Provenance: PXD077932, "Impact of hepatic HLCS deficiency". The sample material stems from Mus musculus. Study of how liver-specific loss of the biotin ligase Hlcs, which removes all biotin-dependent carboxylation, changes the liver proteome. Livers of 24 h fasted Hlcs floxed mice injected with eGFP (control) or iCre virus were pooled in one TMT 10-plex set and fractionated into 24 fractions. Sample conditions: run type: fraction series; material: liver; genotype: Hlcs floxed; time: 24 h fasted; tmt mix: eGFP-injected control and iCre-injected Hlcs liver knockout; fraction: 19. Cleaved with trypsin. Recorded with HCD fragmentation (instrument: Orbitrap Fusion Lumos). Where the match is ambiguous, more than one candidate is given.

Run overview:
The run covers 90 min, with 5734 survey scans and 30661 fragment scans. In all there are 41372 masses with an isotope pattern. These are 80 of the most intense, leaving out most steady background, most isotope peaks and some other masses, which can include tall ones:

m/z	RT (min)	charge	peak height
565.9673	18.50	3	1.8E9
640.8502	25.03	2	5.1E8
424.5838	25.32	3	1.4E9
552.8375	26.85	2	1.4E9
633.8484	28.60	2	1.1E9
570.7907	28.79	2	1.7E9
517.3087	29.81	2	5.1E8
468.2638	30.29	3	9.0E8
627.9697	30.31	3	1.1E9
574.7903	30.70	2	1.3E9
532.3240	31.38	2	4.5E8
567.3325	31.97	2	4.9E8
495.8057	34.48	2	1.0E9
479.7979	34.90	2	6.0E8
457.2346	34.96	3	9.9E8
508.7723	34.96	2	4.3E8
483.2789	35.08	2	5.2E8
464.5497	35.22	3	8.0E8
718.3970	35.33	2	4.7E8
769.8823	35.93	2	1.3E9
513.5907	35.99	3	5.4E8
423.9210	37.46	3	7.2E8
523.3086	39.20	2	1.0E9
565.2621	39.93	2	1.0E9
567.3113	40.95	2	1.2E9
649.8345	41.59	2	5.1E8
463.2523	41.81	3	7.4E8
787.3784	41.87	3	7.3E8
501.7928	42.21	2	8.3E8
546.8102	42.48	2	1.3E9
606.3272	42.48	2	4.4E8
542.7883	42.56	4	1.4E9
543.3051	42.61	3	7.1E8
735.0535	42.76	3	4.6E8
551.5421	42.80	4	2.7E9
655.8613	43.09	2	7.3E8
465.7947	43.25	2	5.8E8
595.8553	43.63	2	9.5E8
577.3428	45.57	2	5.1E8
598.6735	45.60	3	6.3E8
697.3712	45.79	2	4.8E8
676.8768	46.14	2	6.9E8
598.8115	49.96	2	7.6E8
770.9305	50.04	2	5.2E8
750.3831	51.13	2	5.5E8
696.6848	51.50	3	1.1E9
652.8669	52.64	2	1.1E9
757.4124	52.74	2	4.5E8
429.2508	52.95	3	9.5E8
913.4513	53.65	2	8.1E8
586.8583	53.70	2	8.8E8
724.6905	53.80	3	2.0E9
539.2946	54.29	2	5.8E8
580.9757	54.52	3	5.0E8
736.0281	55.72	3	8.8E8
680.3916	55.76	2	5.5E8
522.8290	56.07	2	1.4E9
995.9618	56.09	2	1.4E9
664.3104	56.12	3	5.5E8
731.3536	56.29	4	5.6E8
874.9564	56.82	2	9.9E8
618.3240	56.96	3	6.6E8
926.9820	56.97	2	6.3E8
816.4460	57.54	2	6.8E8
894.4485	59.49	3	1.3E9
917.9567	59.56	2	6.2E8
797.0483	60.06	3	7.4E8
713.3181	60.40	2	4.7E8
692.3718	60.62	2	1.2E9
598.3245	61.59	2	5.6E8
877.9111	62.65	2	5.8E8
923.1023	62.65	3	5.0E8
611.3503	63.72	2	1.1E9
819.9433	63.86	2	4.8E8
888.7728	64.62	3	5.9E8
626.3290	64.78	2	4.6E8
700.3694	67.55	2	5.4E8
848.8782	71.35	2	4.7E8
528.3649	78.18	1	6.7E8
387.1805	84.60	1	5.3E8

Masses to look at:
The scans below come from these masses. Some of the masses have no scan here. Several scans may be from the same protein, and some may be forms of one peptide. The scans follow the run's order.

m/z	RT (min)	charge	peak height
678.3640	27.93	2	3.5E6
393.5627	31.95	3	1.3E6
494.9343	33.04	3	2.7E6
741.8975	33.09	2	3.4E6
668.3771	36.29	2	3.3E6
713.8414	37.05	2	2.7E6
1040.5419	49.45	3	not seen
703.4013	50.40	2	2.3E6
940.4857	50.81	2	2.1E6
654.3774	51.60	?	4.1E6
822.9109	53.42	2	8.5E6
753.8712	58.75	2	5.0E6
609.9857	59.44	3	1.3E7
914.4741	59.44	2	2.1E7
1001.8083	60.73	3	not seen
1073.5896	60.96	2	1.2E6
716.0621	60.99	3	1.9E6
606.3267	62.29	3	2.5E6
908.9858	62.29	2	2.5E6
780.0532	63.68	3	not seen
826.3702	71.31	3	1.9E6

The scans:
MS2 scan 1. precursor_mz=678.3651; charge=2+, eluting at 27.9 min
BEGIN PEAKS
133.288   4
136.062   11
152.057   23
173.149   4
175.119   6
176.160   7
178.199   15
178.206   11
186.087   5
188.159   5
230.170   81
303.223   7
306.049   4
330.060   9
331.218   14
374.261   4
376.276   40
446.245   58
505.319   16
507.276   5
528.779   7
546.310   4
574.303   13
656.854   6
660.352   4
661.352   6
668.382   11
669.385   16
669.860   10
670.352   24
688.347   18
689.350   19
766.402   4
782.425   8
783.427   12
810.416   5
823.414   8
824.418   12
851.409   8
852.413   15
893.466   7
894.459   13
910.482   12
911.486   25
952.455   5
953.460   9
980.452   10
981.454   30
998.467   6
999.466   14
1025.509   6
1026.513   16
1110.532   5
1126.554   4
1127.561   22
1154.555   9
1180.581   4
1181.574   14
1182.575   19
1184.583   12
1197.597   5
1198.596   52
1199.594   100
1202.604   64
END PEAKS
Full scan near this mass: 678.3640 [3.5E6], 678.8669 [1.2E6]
Annotated peaks:
230.170: cleaved tag
303.223: a1
331.218: b1
376.276: y1
446.245: b2
505.319: y2
546.310: a3
574.303: b3
660.352: a4
668.382: y3
688.347: b4
782.425: y4
823.414: a5
851.409: b5
910.482: y5
952.455: a6
980.452: b6
1025.509: y6
Hits:
* (+229.16)-TDQNYEK(+229.16), probability 0.99
From: Leucine--tRNA ligase, cytoplasmic (Lars1, Q8BMJ2)

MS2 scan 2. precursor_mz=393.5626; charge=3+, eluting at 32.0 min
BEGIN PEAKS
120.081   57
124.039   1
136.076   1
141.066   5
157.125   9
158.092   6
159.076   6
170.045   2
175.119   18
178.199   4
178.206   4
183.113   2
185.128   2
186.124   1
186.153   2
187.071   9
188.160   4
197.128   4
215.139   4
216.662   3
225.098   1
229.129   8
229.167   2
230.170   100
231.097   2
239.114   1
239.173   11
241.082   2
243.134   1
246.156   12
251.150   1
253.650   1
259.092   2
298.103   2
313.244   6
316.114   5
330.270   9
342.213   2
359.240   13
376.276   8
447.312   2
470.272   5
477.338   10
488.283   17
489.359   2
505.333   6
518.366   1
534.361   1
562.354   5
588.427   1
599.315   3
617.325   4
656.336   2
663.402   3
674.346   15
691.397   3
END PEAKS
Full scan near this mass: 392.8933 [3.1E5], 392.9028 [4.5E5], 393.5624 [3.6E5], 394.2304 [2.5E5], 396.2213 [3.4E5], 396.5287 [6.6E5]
Annotated peaks:
120.081: immonium F
158.092: y1-17
159.076: int GE-28
175.119: y1
185.128: int IA
187.071: int GE
215.139: int EI-28
229.129: y2-17
230.170: cleaved tag
231.097: int EE-28
241.082: int EE-18
243.134: int EI
246.156: y2
259.092: int EE
298.103: int GEE-18
316.114: int GEE
330.270: a1
342.213: y3-17
359.240: y3
470.272: y4-18
477.338: a2
488.283: y4
505.333: b2
534.361: a3
562.354: b3
599.315: y5-18
617.325: y5
656.336: y6-18
663.402: a4
674.346: y6
691.397: b4
Hits:
* K(+229.16)FGEEIAR, probability 0.85
* (+229.16)-KFGEEIAR, probability 0.10
From: Programmed cell death 6-interacting protein (Pdcd6ip, Q9WU78)

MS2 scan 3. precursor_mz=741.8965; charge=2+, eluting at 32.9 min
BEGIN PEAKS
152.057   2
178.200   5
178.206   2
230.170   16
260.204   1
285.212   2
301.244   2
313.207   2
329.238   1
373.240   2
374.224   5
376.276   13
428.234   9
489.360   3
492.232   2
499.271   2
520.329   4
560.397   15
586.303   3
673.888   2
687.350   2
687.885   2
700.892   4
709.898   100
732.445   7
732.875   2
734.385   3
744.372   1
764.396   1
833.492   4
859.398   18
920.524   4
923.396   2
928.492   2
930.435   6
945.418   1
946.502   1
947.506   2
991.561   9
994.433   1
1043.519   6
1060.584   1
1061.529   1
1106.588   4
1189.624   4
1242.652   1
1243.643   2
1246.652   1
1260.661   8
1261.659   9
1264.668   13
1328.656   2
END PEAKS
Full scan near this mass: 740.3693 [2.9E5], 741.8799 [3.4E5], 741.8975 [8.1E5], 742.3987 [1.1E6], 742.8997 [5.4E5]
Annotated peaks:
230.170: cleaved tag
376.276: y1
428.234: b2-64
489.360: y2
492.232: b2
499.271: b3-64
560.397: y3
586.303: b4-64
687.350: b5-64
709.898: precursor-64^2
732.445: y5
744.372: b6-64
833.492: y6
859.398: b7-64
920.524: y7
923.396: b7
930.435: b8-64
991.561: y8
994.433: b8
1043.519: b9-64
1106.588: y9
Hits:
* (+229.16)-M(+15.99)DASTGDAIK(+229.16), probability 0.99
From: Fermitin family homolog 2 (Fermt2, Q8CIB5)

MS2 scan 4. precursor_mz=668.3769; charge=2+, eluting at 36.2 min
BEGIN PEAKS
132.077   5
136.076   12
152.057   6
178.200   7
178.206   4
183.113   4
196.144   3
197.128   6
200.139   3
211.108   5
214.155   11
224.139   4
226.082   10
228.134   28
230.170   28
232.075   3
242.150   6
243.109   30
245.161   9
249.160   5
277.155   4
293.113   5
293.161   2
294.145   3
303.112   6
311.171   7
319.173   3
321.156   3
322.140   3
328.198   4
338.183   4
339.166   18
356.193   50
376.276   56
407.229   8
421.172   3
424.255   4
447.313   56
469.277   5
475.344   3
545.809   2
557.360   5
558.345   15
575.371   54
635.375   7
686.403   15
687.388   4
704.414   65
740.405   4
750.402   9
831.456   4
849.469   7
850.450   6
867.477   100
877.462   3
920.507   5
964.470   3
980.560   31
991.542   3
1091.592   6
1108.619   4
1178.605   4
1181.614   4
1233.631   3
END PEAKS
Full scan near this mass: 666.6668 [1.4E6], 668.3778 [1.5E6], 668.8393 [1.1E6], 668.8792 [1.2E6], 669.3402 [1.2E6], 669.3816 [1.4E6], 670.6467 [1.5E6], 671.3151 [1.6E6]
Annotated peaks:
136.076: immonium Y
200.139: a2
211.108: b2-17
214.155: int QL-28
228.134: b2
230.170: cleaved tag
242.150: int QL
243.109: int NQ
249.160: int LY-28
277.155: int LY
293.113: int YE
328.198: a3
338.183: b3-18
339.166: b3-17
356.193: b3
376.276: y1
421.172: int YEQ
447.313: y2
469.277: b4
545.809: y7-18^2
557.360: y3-18
558.345: y3-17
575.371: y3
686.403: y4-18
687.388: y4-17
704.414: y4
849.469: y5-18
850.450: y5-17
867.477: y5
980.560: y6
1091.592: y7-17
1108.619: y7
Hits:
* INQLYEQAK(+229.16), probability 0.99
From: Fermitin family homolog 2 (Fermt2, Q8CIB5)

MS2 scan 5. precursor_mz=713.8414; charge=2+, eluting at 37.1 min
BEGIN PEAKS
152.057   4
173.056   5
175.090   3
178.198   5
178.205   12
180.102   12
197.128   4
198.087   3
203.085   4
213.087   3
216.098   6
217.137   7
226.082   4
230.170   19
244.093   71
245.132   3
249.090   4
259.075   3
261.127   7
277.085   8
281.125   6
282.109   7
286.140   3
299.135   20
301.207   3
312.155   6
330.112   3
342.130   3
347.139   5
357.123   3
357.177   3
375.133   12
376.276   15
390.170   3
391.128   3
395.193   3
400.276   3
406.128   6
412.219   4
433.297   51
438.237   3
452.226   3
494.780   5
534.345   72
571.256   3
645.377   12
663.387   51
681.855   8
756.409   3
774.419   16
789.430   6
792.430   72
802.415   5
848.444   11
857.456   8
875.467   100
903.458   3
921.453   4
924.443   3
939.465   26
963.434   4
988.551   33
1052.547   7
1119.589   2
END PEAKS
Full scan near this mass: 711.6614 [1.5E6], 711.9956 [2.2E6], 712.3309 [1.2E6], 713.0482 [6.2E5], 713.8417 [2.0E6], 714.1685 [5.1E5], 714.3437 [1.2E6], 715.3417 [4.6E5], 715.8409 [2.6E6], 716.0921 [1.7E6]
Annotated peaks:
173.056: b2
175.090: int AM-28
203.085: int AM
216.098: a3
217.137: int MI-28
226.082: b3-18
230.170: cleaved tag
244.093: b3
245.132: int MI
249.090: int M(+15.99)E-28
259.075: int M(+15.99)E-18
261.127: int IM(+15.99)
277.085: int M(+15.99)E
347.139: a4
357.123: b4-18
375.133: b4
376.276: y1
390.170: int IM(+15.99)E
406.128: int M(+15.99)EE
433.297: y2
534.345: y3
571.256: b6-64
645.377: y4-18
663.387: y4
774.419: y5-18
792.430: y5
875.467: y6-64
921.453: y6-18
939.465: y6
988.551: y7-64
1052.547: y7
1119.589: y8-64
Hits:
* GDAMIM(+15.99)EETGK(+229.16), probability 0.99
From: Proliferation-associated protein 2G4 (Pa2g4, P50580)

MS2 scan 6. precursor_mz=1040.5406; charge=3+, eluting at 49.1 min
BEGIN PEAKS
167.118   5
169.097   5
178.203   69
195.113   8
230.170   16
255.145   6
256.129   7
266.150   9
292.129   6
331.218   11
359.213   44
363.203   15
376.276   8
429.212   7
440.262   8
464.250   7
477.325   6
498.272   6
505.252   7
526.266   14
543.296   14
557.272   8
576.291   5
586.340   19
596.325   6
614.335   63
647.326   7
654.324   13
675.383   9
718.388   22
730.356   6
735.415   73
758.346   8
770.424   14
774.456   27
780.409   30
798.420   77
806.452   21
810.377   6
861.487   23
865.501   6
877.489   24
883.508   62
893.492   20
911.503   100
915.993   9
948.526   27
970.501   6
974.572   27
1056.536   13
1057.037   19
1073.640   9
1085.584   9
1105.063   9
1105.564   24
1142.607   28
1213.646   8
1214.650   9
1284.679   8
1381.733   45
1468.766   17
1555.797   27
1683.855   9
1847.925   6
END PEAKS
Annotated peaks:
167.118: int PP-28
169.097: int AP
195.113: int PP
230.170: cleaved tag
255.145: y2-17
256.129: int PSA
266.150: int PPA
292.129: int YQ
331.218: a1
359.213: b1
363.203: int PPPA
429.212: int PPAY
440.262: y4
464.250: int PPTPA
505.252: int PAAGHA
526.266: int PPPAY
543.296: b3
557.272: int PPAYQ
586.340: a4
596.325: b4-18
614.335: b4
654.324: int PPPAYQ
718.388: y7-17
735.415: y7
770.424: a6
780.409: b6-18
798.420: b6
806.452: y8
877.489: y9
883.508: a7
893.492: b7-18
911.503: b7
948.526: y10
1056.536: y22^2
1057.037: y22^2 13C
1085.584: y11
1105.063: y23^2
1105.564: y23^2 13C
1142.607: y12
1213.646: y13
1214.650: y13 13C
1284.679: y14
1381.733: y15
1468.766: y16
1555.797: y17
1683.855: y18
Hits:
* (+229.16)-EPSAPSIPPPAYQSSPAAGHAAAPPTPAPR, probability 0.99
From: Programmed cell death 6-interacting protein (Pdcd6ip, Q9WU78)

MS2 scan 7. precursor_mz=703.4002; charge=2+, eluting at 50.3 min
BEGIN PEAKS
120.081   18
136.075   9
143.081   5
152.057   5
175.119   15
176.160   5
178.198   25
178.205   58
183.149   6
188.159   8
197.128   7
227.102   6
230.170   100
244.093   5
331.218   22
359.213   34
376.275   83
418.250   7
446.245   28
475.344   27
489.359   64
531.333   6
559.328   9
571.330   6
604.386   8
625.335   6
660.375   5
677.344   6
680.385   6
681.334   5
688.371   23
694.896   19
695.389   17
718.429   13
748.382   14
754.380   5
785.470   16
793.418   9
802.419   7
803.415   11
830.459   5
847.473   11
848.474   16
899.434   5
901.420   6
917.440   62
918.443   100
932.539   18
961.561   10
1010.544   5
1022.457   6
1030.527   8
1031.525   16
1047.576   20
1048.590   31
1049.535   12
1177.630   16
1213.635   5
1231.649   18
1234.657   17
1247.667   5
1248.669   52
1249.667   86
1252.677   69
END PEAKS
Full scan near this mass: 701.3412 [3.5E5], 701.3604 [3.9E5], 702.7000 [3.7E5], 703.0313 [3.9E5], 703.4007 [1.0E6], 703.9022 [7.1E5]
Annotated peaks:
230.170: cleaved tag
331.218: a1
359.213: b1
376.275: y1
418.250: a2
446.245: b2
489.359: y2
531.333: a3
559.328: b3
604.386: y3
660.375: a4
688.371: b4
718.429: y4
802.419: b5
847.473: y5
899.434: b6-18
917.440: b6
1030.527: b7
Hits:
* (+229.16)-ESLENDLK(+229.16), probability 0.99
From: Programmed cell death 6-interacting protein (Pdcd6ip, Q9WU78)

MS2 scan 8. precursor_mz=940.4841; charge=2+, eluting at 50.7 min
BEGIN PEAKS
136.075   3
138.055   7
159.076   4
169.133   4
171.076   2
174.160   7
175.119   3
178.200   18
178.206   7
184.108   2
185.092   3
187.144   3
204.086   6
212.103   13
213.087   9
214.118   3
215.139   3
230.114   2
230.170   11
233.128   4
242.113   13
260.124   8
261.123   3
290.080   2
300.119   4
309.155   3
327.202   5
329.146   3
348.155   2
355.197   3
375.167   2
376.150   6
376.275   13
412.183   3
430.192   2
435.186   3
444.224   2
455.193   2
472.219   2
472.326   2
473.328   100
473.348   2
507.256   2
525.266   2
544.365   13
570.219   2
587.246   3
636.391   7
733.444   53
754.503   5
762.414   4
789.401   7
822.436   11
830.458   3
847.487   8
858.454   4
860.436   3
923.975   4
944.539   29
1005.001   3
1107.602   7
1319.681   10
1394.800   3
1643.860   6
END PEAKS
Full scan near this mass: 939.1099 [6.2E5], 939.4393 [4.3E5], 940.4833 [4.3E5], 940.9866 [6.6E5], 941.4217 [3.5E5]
Annotated peaks:
136.075: immonium Y
159.076: b2
184.108: int PN-28
185.092: int SP
187.144: int TI-28
212.103: int PN
213.087: int PD
215.139: int TI
230.170: cleaved tag
233.128: int YP-28
242.113: b3-18
260.124: b3
261.123: int YP
300.119: int SPD
309.155: int PNP
355.197: b4-18
375.167: int YPN
376.150: int PDY
376.275: y1
472.219: int YPNP
473.328: y2
587.246: int PDYPN
636.391: y3
733.444: y4
830.458: y5-17
847.487: y5
944.539: y6
1107.602: y7
1319.681: y9
Hits:
* TGTITSPDYPNPYPK(+229.16), probability 0.99
From: Mannan-binding lectin serine protease 1 (Masp1, P98064)

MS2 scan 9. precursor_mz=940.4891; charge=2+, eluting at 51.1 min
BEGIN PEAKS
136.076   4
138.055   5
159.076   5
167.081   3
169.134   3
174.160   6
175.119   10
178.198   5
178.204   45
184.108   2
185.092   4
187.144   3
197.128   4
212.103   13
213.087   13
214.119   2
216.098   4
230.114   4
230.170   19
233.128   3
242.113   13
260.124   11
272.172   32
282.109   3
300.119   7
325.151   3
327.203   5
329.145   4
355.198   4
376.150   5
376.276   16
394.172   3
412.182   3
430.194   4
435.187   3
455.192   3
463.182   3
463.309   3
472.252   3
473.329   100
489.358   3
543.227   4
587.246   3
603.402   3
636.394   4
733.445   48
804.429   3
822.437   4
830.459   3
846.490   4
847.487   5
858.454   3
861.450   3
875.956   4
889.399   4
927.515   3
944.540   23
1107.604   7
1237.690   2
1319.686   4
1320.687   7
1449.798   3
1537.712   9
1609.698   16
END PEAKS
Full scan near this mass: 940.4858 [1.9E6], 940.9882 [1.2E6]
Same precursor as scan 8 and at about the same time. Shared peaks include scan 8's y1, y2, y3, y4, y5, y6, y7 and y9.
Annotated peaks:
136.076: immonium Y
159.076: b2
167.081: int SP-18
184.108: int PN-28
185.092: int SP
212.103: int PN
213.087: int PD
230.170: cleaved tag
242.113: b3-18
260.124: b3
282.109: int SPD-18
300.119: int SPD
355.198: b4-18
376.150: int PDY
376.276: y1
463.182: int SPDY
473.329: y2
587.246: int PDYPN
636.394: y3
733.445: y4
830.459: y5-17
847.487: y5
861.450: y13^2
927.515: y6-17
944.540: y6
1107.604: y7
1319.686: y9
Hits:
* TGTITSPDYPNPYPK(+229.16), probability 0.99
From: Mannan-binding lectin serine protease 1 (Masp1, P98064)

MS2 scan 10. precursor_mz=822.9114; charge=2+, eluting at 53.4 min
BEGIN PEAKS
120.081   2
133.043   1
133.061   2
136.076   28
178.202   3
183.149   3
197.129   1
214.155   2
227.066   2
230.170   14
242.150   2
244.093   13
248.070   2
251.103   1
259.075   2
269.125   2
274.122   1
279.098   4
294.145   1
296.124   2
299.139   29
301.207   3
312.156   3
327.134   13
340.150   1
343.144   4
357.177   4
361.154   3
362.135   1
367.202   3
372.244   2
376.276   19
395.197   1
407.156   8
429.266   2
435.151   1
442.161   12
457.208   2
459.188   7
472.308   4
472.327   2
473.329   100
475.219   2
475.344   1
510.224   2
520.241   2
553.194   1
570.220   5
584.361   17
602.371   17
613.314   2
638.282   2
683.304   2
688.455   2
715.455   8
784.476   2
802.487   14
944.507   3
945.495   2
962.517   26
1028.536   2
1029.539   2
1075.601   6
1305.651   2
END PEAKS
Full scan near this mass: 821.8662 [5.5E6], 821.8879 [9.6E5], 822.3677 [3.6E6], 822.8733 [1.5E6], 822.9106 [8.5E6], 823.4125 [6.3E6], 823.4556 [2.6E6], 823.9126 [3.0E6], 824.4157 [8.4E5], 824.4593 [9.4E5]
Annotated peaks:
133.043: immonium C(cam)
136.076: immonium Y
214.155: int QI-28
230.170: cleaved tag
242.150: int QI
244.093: int DQ
248.070: int C(+57.02)S
251.103: int YD-28
274.122: int IC(+57.02)
279.098: int YD
299.139: a2
327.134: b2
343.144: int IC(+57.02)S-18
357.177: int DQI
361.154: int IC(+57.02)S
376.276: y1
407.156: int YDQ
442.161: b3
473.329: y2
520.241: int YDQI
553.194: b4-17
570.220: b4
584.361: y3-18
602.371: y3
683.304: b5
715.455: y4
784.476: y5-18
802.487: y5
944.507: y6-18
945.495: y6-17
962.517: y6
1075.601: y7
Hits:
* YYDQIC(+57.02)SIEPK(+229.16), probability 0.99
From: Programmed cell death 6-interacting protein (Pdcd6ip, Q9WU78)

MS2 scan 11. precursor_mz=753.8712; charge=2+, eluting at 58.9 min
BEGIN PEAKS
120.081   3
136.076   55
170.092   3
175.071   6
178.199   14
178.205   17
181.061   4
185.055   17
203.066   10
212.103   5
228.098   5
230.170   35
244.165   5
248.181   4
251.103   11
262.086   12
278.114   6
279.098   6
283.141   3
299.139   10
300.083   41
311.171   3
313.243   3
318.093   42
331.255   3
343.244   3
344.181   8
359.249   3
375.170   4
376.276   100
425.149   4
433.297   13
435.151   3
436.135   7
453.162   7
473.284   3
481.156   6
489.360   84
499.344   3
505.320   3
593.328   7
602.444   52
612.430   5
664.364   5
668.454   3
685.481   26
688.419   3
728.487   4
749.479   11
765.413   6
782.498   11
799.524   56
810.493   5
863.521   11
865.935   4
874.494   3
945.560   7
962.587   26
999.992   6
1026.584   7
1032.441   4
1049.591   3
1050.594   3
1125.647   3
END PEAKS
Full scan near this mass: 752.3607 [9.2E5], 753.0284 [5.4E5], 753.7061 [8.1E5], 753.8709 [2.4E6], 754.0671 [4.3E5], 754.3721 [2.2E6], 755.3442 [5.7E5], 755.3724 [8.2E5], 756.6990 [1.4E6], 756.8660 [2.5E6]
Annotated peaks:
136.076: immonium Y
175.071: a2
185.055: b2-18
203.066: b2
230.170: cleaved tag
251.103: int DY-28
262.086: int NM(+15.99)
278.114: int YN
279.098: int DY
300.083: b3-18
318.093: b3
359.249: y1-17
375.170: int NM(+15.99)L
376.276: y1
425.149: int YNM(+15.99)
453.162: a4
481.156: b4
489.360: y2
602.444: y3
685.481: y4-64
749.479: y4
799.524: y5-64
863.521: y5
962.587: y6-64
1026.584: y6
1125.647: y7-64
Hits:
* DSDYYNM(+15.99)LLK(+229.16), probability 0.99
From: AP-2 complex subunit beta (Ap2b1, Q9DBG3)

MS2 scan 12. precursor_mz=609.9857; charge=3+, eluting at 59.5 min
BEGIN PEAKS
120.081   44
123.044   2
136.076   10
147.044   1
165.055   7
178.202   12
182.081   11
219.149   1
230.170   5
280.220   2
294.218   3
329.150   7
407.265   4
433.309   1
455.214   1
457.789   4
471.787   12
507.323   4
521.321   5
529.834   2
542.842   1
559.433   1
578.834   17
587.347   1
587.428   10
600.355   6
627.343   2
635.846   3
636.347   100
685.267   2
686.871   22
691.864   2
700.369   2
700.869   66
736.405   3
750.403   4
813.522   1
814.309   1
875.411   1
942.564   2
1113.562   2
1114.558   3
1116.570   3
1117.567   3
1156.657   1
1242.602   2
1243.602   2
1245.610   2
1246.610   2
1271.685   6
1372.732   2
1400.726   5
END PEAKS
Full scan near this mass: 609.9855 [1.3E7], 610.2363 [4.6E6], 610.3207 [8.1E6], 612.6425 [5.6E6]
Annotated peaks:
120.081: immonium F
136.076: immonium Y
182.081: y1
230.170: cleaved tag
294.218: b1^2
329.150: y2
407.265: b3^2
455.214: int PEEV
471.787: b4^2
521.321: b5^2
559.433: a1
578.834: b6^2
587.428: b1
627.343: b7-18^2
636.347: b7^2
685.267: int PEEVDD
691.864: b8-18^2
700.869: b8^2
750.403: b9^2
813.522: b3
942.564: b4
1156.657: b6
1271.685: b7
1372.732: a8
1400.726: b8
Hits:
* (+229.16)-K(+229.16)PEEVDDEVFY, probability 0.99
From: Ornithine transcarbamylase, mitochondrial (Otc, P11725)

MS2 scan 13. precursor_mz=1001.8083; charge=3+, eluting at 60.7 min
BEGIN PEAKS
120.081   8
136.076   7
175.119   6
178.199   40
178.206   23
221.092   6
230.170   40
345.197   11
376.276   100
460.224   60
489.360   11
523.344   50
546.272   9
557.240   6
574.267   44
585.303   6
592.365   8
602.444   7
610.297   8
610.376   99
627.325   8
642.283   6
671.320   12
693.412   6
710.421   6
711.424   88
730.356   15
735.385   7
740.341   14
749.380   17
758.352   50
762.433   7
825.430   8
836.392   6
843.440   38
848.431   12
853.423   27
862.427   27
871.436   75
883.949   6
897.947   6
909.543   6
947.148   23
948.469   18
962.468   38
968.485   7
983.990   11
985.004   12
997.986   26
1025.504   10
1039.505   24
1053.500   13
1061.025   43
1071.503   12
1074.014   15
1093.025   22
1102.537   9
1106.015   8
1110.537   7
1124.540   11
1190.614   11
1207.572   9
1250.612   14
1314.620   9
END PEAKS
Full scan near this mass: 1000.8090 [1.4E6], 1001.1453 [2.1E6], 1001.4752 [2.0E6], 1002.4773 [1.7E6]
Annotated peaks:
120.081: immonium F
175.119: y1
230.170: cleaved tag
836.392: y7
897.947: b15-17^2
Hits:
* (+229.16)-GELLGC(+57.02)FGLTEPNHGSDPGGM(+15.99)ETRAR, probability 0.25
* (+229.16)-HDC(+57.02)TFTYEVIVVDDGSEDQTSK(+229.16), probability 0.10

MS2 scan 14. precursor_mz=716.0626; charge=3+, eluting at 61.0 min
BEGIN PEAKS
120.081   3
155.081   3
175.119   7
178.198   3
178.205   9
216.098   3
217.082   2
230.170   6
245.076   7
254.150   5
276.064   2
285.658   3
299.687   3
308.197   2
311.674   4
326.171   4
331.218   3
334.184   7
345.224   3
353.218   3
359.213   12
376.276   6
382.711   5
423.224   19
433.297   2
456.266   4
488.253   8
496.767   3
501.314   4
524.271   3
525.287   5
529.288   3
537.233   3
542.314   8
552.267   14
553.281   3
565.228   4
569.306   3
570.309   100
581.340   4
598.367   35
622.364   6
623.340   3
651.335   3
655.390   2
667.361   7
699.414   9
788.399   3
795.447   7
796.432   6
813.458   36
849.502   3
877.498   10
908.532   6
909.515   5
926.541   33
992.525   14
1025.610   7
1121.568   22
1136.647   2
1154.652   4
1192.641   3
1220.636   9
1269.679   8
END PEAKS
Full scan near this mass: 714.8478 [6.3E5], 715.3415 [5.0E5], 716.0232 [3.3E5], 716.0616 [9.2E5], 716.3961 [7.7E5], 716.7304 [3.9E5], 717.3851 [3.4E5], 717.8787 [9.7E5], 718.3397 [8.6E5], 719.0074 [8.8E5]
Annotated peaks:
155.081: int PG
175.119: y1
216.098: int NT
217.082: int DE-28
230.170: cleaved tag
245.076: int DE
254.150: int PGV
299.687: y6^2
308.197: int PPI
326.171: int PID
331.218: a1
345.224: y3
353.218: int PGVV
359.213: b1
423.224: int PPID
456.266: b2
501.314: y5
542.314: a3
552.267: int PPIDE
553.281: b3-17
570.309: b3
581.340: y6-17
598.367: y6
651.335: int PPIDEV
667.361: b4
699.414: y7
795.447: y8-18
796.432: y8-17
813.458: y8
849.502: a6
877.498: b6
908.532: y9-18
909.515: y9-17
926.541: y9
992.525: b7
1025.610: y10
1121.568: b8
1136.647: y11-18
1154.652: y11
1192.641: a9
1220.636: b9
1269.679: y12
Hits:
* (+229.16)-EPNPPIDEVINTPGVVAR, probability 0.99
From: Importin subunit alpha-5 (Kpna1, Q60960)

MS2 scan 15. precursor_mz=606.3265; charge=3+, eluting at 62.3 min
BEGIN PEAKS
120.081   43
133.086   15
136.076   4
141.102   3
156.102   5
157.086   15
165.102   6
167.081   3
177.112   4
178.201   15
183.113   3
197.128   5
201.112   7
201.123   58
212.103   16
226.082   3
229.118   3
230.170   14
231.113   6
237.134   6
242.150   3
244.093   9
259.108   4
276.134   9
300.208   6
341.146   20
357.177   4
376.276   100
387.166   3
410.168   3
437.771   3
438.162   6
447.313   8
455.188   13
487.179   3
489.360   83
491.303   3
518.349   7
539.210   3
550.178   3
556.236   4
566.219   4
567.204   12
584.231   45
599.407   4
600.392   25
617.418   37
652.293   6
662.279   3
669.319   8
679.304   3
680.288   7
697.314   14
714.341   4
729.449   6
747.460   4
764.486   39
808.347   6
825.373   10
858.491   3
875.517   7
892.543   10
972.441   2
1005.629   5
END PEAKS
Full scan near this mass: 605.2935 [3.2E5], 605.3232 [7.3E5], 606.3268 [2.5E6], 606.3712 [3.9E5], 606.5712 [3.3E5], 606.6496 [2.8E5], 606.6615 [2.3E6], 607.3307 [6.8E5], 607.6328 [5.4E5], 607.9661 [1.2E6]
Annotated peaks:
120.081: immonium F
201.123: a2
212.103: int PN
226.082: int NE-18
229.118: b2
230.170: cleaved tag
242.150: int LQ
244.093: int NE
276.134: int QF
341.146: int PNE
357.177: int NEL
376.276: y1
455.188: int PNEN
487.179: int NENE
489.360: y2
584.231: int PNENE
599.407: y3-18
600.392: y3-17
617.418: y3
697.314: int PNENEL
747.460: y4-17
764.486: y4
875.517: y5-17
892.543: y5
1005.629: y6
Hits:
* DIPNENELQFQIK(+229.16), probability 0.99
From: AP-2 complex subunit beta (Ap2b1, Q9DBG3)

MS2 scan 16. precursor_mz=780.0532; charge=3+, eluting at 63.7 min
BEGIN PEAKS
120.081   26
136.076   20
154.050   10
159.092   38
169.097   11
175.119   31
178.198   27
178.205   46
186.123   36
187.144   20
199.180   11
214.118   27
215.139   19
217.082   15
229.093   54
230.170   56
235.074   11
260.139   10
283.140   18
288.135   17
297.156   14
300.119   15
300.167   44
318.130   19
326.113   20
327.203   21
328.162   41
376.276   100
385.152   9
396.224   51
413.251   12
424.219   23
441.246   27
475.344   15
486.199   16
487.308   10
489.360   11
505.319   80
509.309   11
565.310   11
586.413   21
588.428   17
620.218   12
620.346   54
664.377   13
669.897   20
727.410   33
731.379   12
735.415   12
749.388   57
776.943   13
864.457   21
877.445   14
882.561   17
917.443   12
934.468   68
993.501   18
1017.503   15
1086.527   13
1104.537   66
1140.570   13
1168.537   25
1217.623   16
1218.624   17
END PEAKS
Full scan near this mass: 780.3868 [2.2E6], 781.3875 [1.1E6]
Annotated peaks:
159.092: immonium W
229.093: b3
230.170: cleaved tag
300.119: int TDT-18
300.167: a4
318.130: int TDT
327.203: int NVL
328.162: b4
376.276: y1
413.251: a5
424.219: b5-17
441.246: b5
487.308: y2-18
505.319: y2
620.346: y3
731.379: y4-18
749.388: y4
877.445: y5
917.443: y6-17
934.468: y6
1017.503: y7-64
1104.537: y8-64
1168.537: y8
1217.623: y9-64
1218.624: y9-64 13C
Hits:
* GGNVLITDTWISM(+15.99)GQEDEK(+229.16), probability 0.99
From: Ornithine transcarbamylase, mitochondrial (Otc, P11725)

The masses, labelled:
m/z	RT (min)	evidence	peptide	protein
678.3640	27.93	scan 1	(+229.16)-TDQNYEK(+229.16)	Lars1
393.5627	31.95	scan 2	K(+229.16)FGEEIAR (site uncertain)	Pdcd6ip
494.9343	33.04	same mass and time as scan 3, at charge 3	(+229.16)-M(+15.99)DASTGDAIK(+229.16)	Fermt2
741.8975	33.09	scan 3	(+229.16)-M(+15.99)DASTGDAIK(+229.16)	Fermt2
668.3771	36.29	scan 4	INQLYEQAK(+229.16)	Fermt2
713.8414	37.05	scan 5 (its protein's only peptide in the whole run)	GDAMIM(+15.99)EETGK(+229.16)	Pa2g4 (rests on one peptide)
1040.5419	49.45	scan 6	(+229.16)-EPSAPSIPPPAYQSSPAAGHAAAPPTPAPR	Pdcd6ip
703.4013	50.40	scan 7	(+229.16)-ESLENDLK(+229.16)	Pdcd6ip
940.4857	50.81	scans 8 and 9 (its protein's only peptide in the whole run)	TGTITSPDYPNPYPK(+229.16)	Masp1 (rests on one peptide)
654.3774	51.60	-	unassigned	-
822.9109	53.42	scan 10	YYDQIC(+57.02)SIEPK(+229.16)	Pdcd6ip
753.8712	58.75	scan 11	DSDYYNM(+15.99)LLK(+229.16)	Ap2b1
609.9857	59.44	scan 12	(+229.16)-K(+229.16)PEEVDDEVFY	Otc
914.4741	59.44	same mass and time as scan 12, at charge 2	(+229.16)-K(+229.16)PEEVDDEVFY	Otc
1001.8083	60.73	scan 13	(+229.16)-GELLGC(+57.02)FGLTEPNHGSDPGGM(+15.99)ETRAR (only a guess)	-
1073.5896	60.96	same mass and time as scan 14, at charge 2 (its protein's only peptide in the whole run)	(+229.16)-EPNPPIDEVINTPGVVAR	Kpna1 (rests on one peptide)
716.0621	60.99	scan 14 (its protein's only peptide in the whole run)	(+229.16)-EPNPPIDEVINTPGVVAR	Kpna1 (rests on one peptide)
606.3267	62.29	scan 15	DIPNENELQFQIK(+229.16)	Ap2b1
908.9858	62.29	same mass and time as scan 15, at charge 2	DIPNENELQFQIK(+229.16)	Ap2b1
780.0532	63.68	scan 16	GGNVLITDTWISM(+15.99)GQEDEK(+229.16)	Otc
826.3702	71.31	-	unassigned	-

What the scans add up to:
- Scans 2, 6, 7 and 10: 4 peptides of Programmed cell death 6-interacting protein (Pdcd6ip, Q9WU78). These scans cover residues 71-81, 269-276, 567-574 and 716-745 of its 869 residues.
- Scans 3 and 4: 2 peptides of Fermitin family homolog 2 (Fermt2, Q8CIB5). These scans cover residues 291-299 and 596-605 of its 680 residues.
- Scans 11 and 15: 2 peptides of AP-2 complex subunit beta (Ap2b1, Q9DBG3). These scans cover residues 273-282 and 843-855 of its 937 residues.
- Scans 12 and 16: 2 peptides of Ornithine transcarbamylase, mitochondrial (Otc, P11725). These scans cover residues 256-274 and 307-317 of its 354 residues.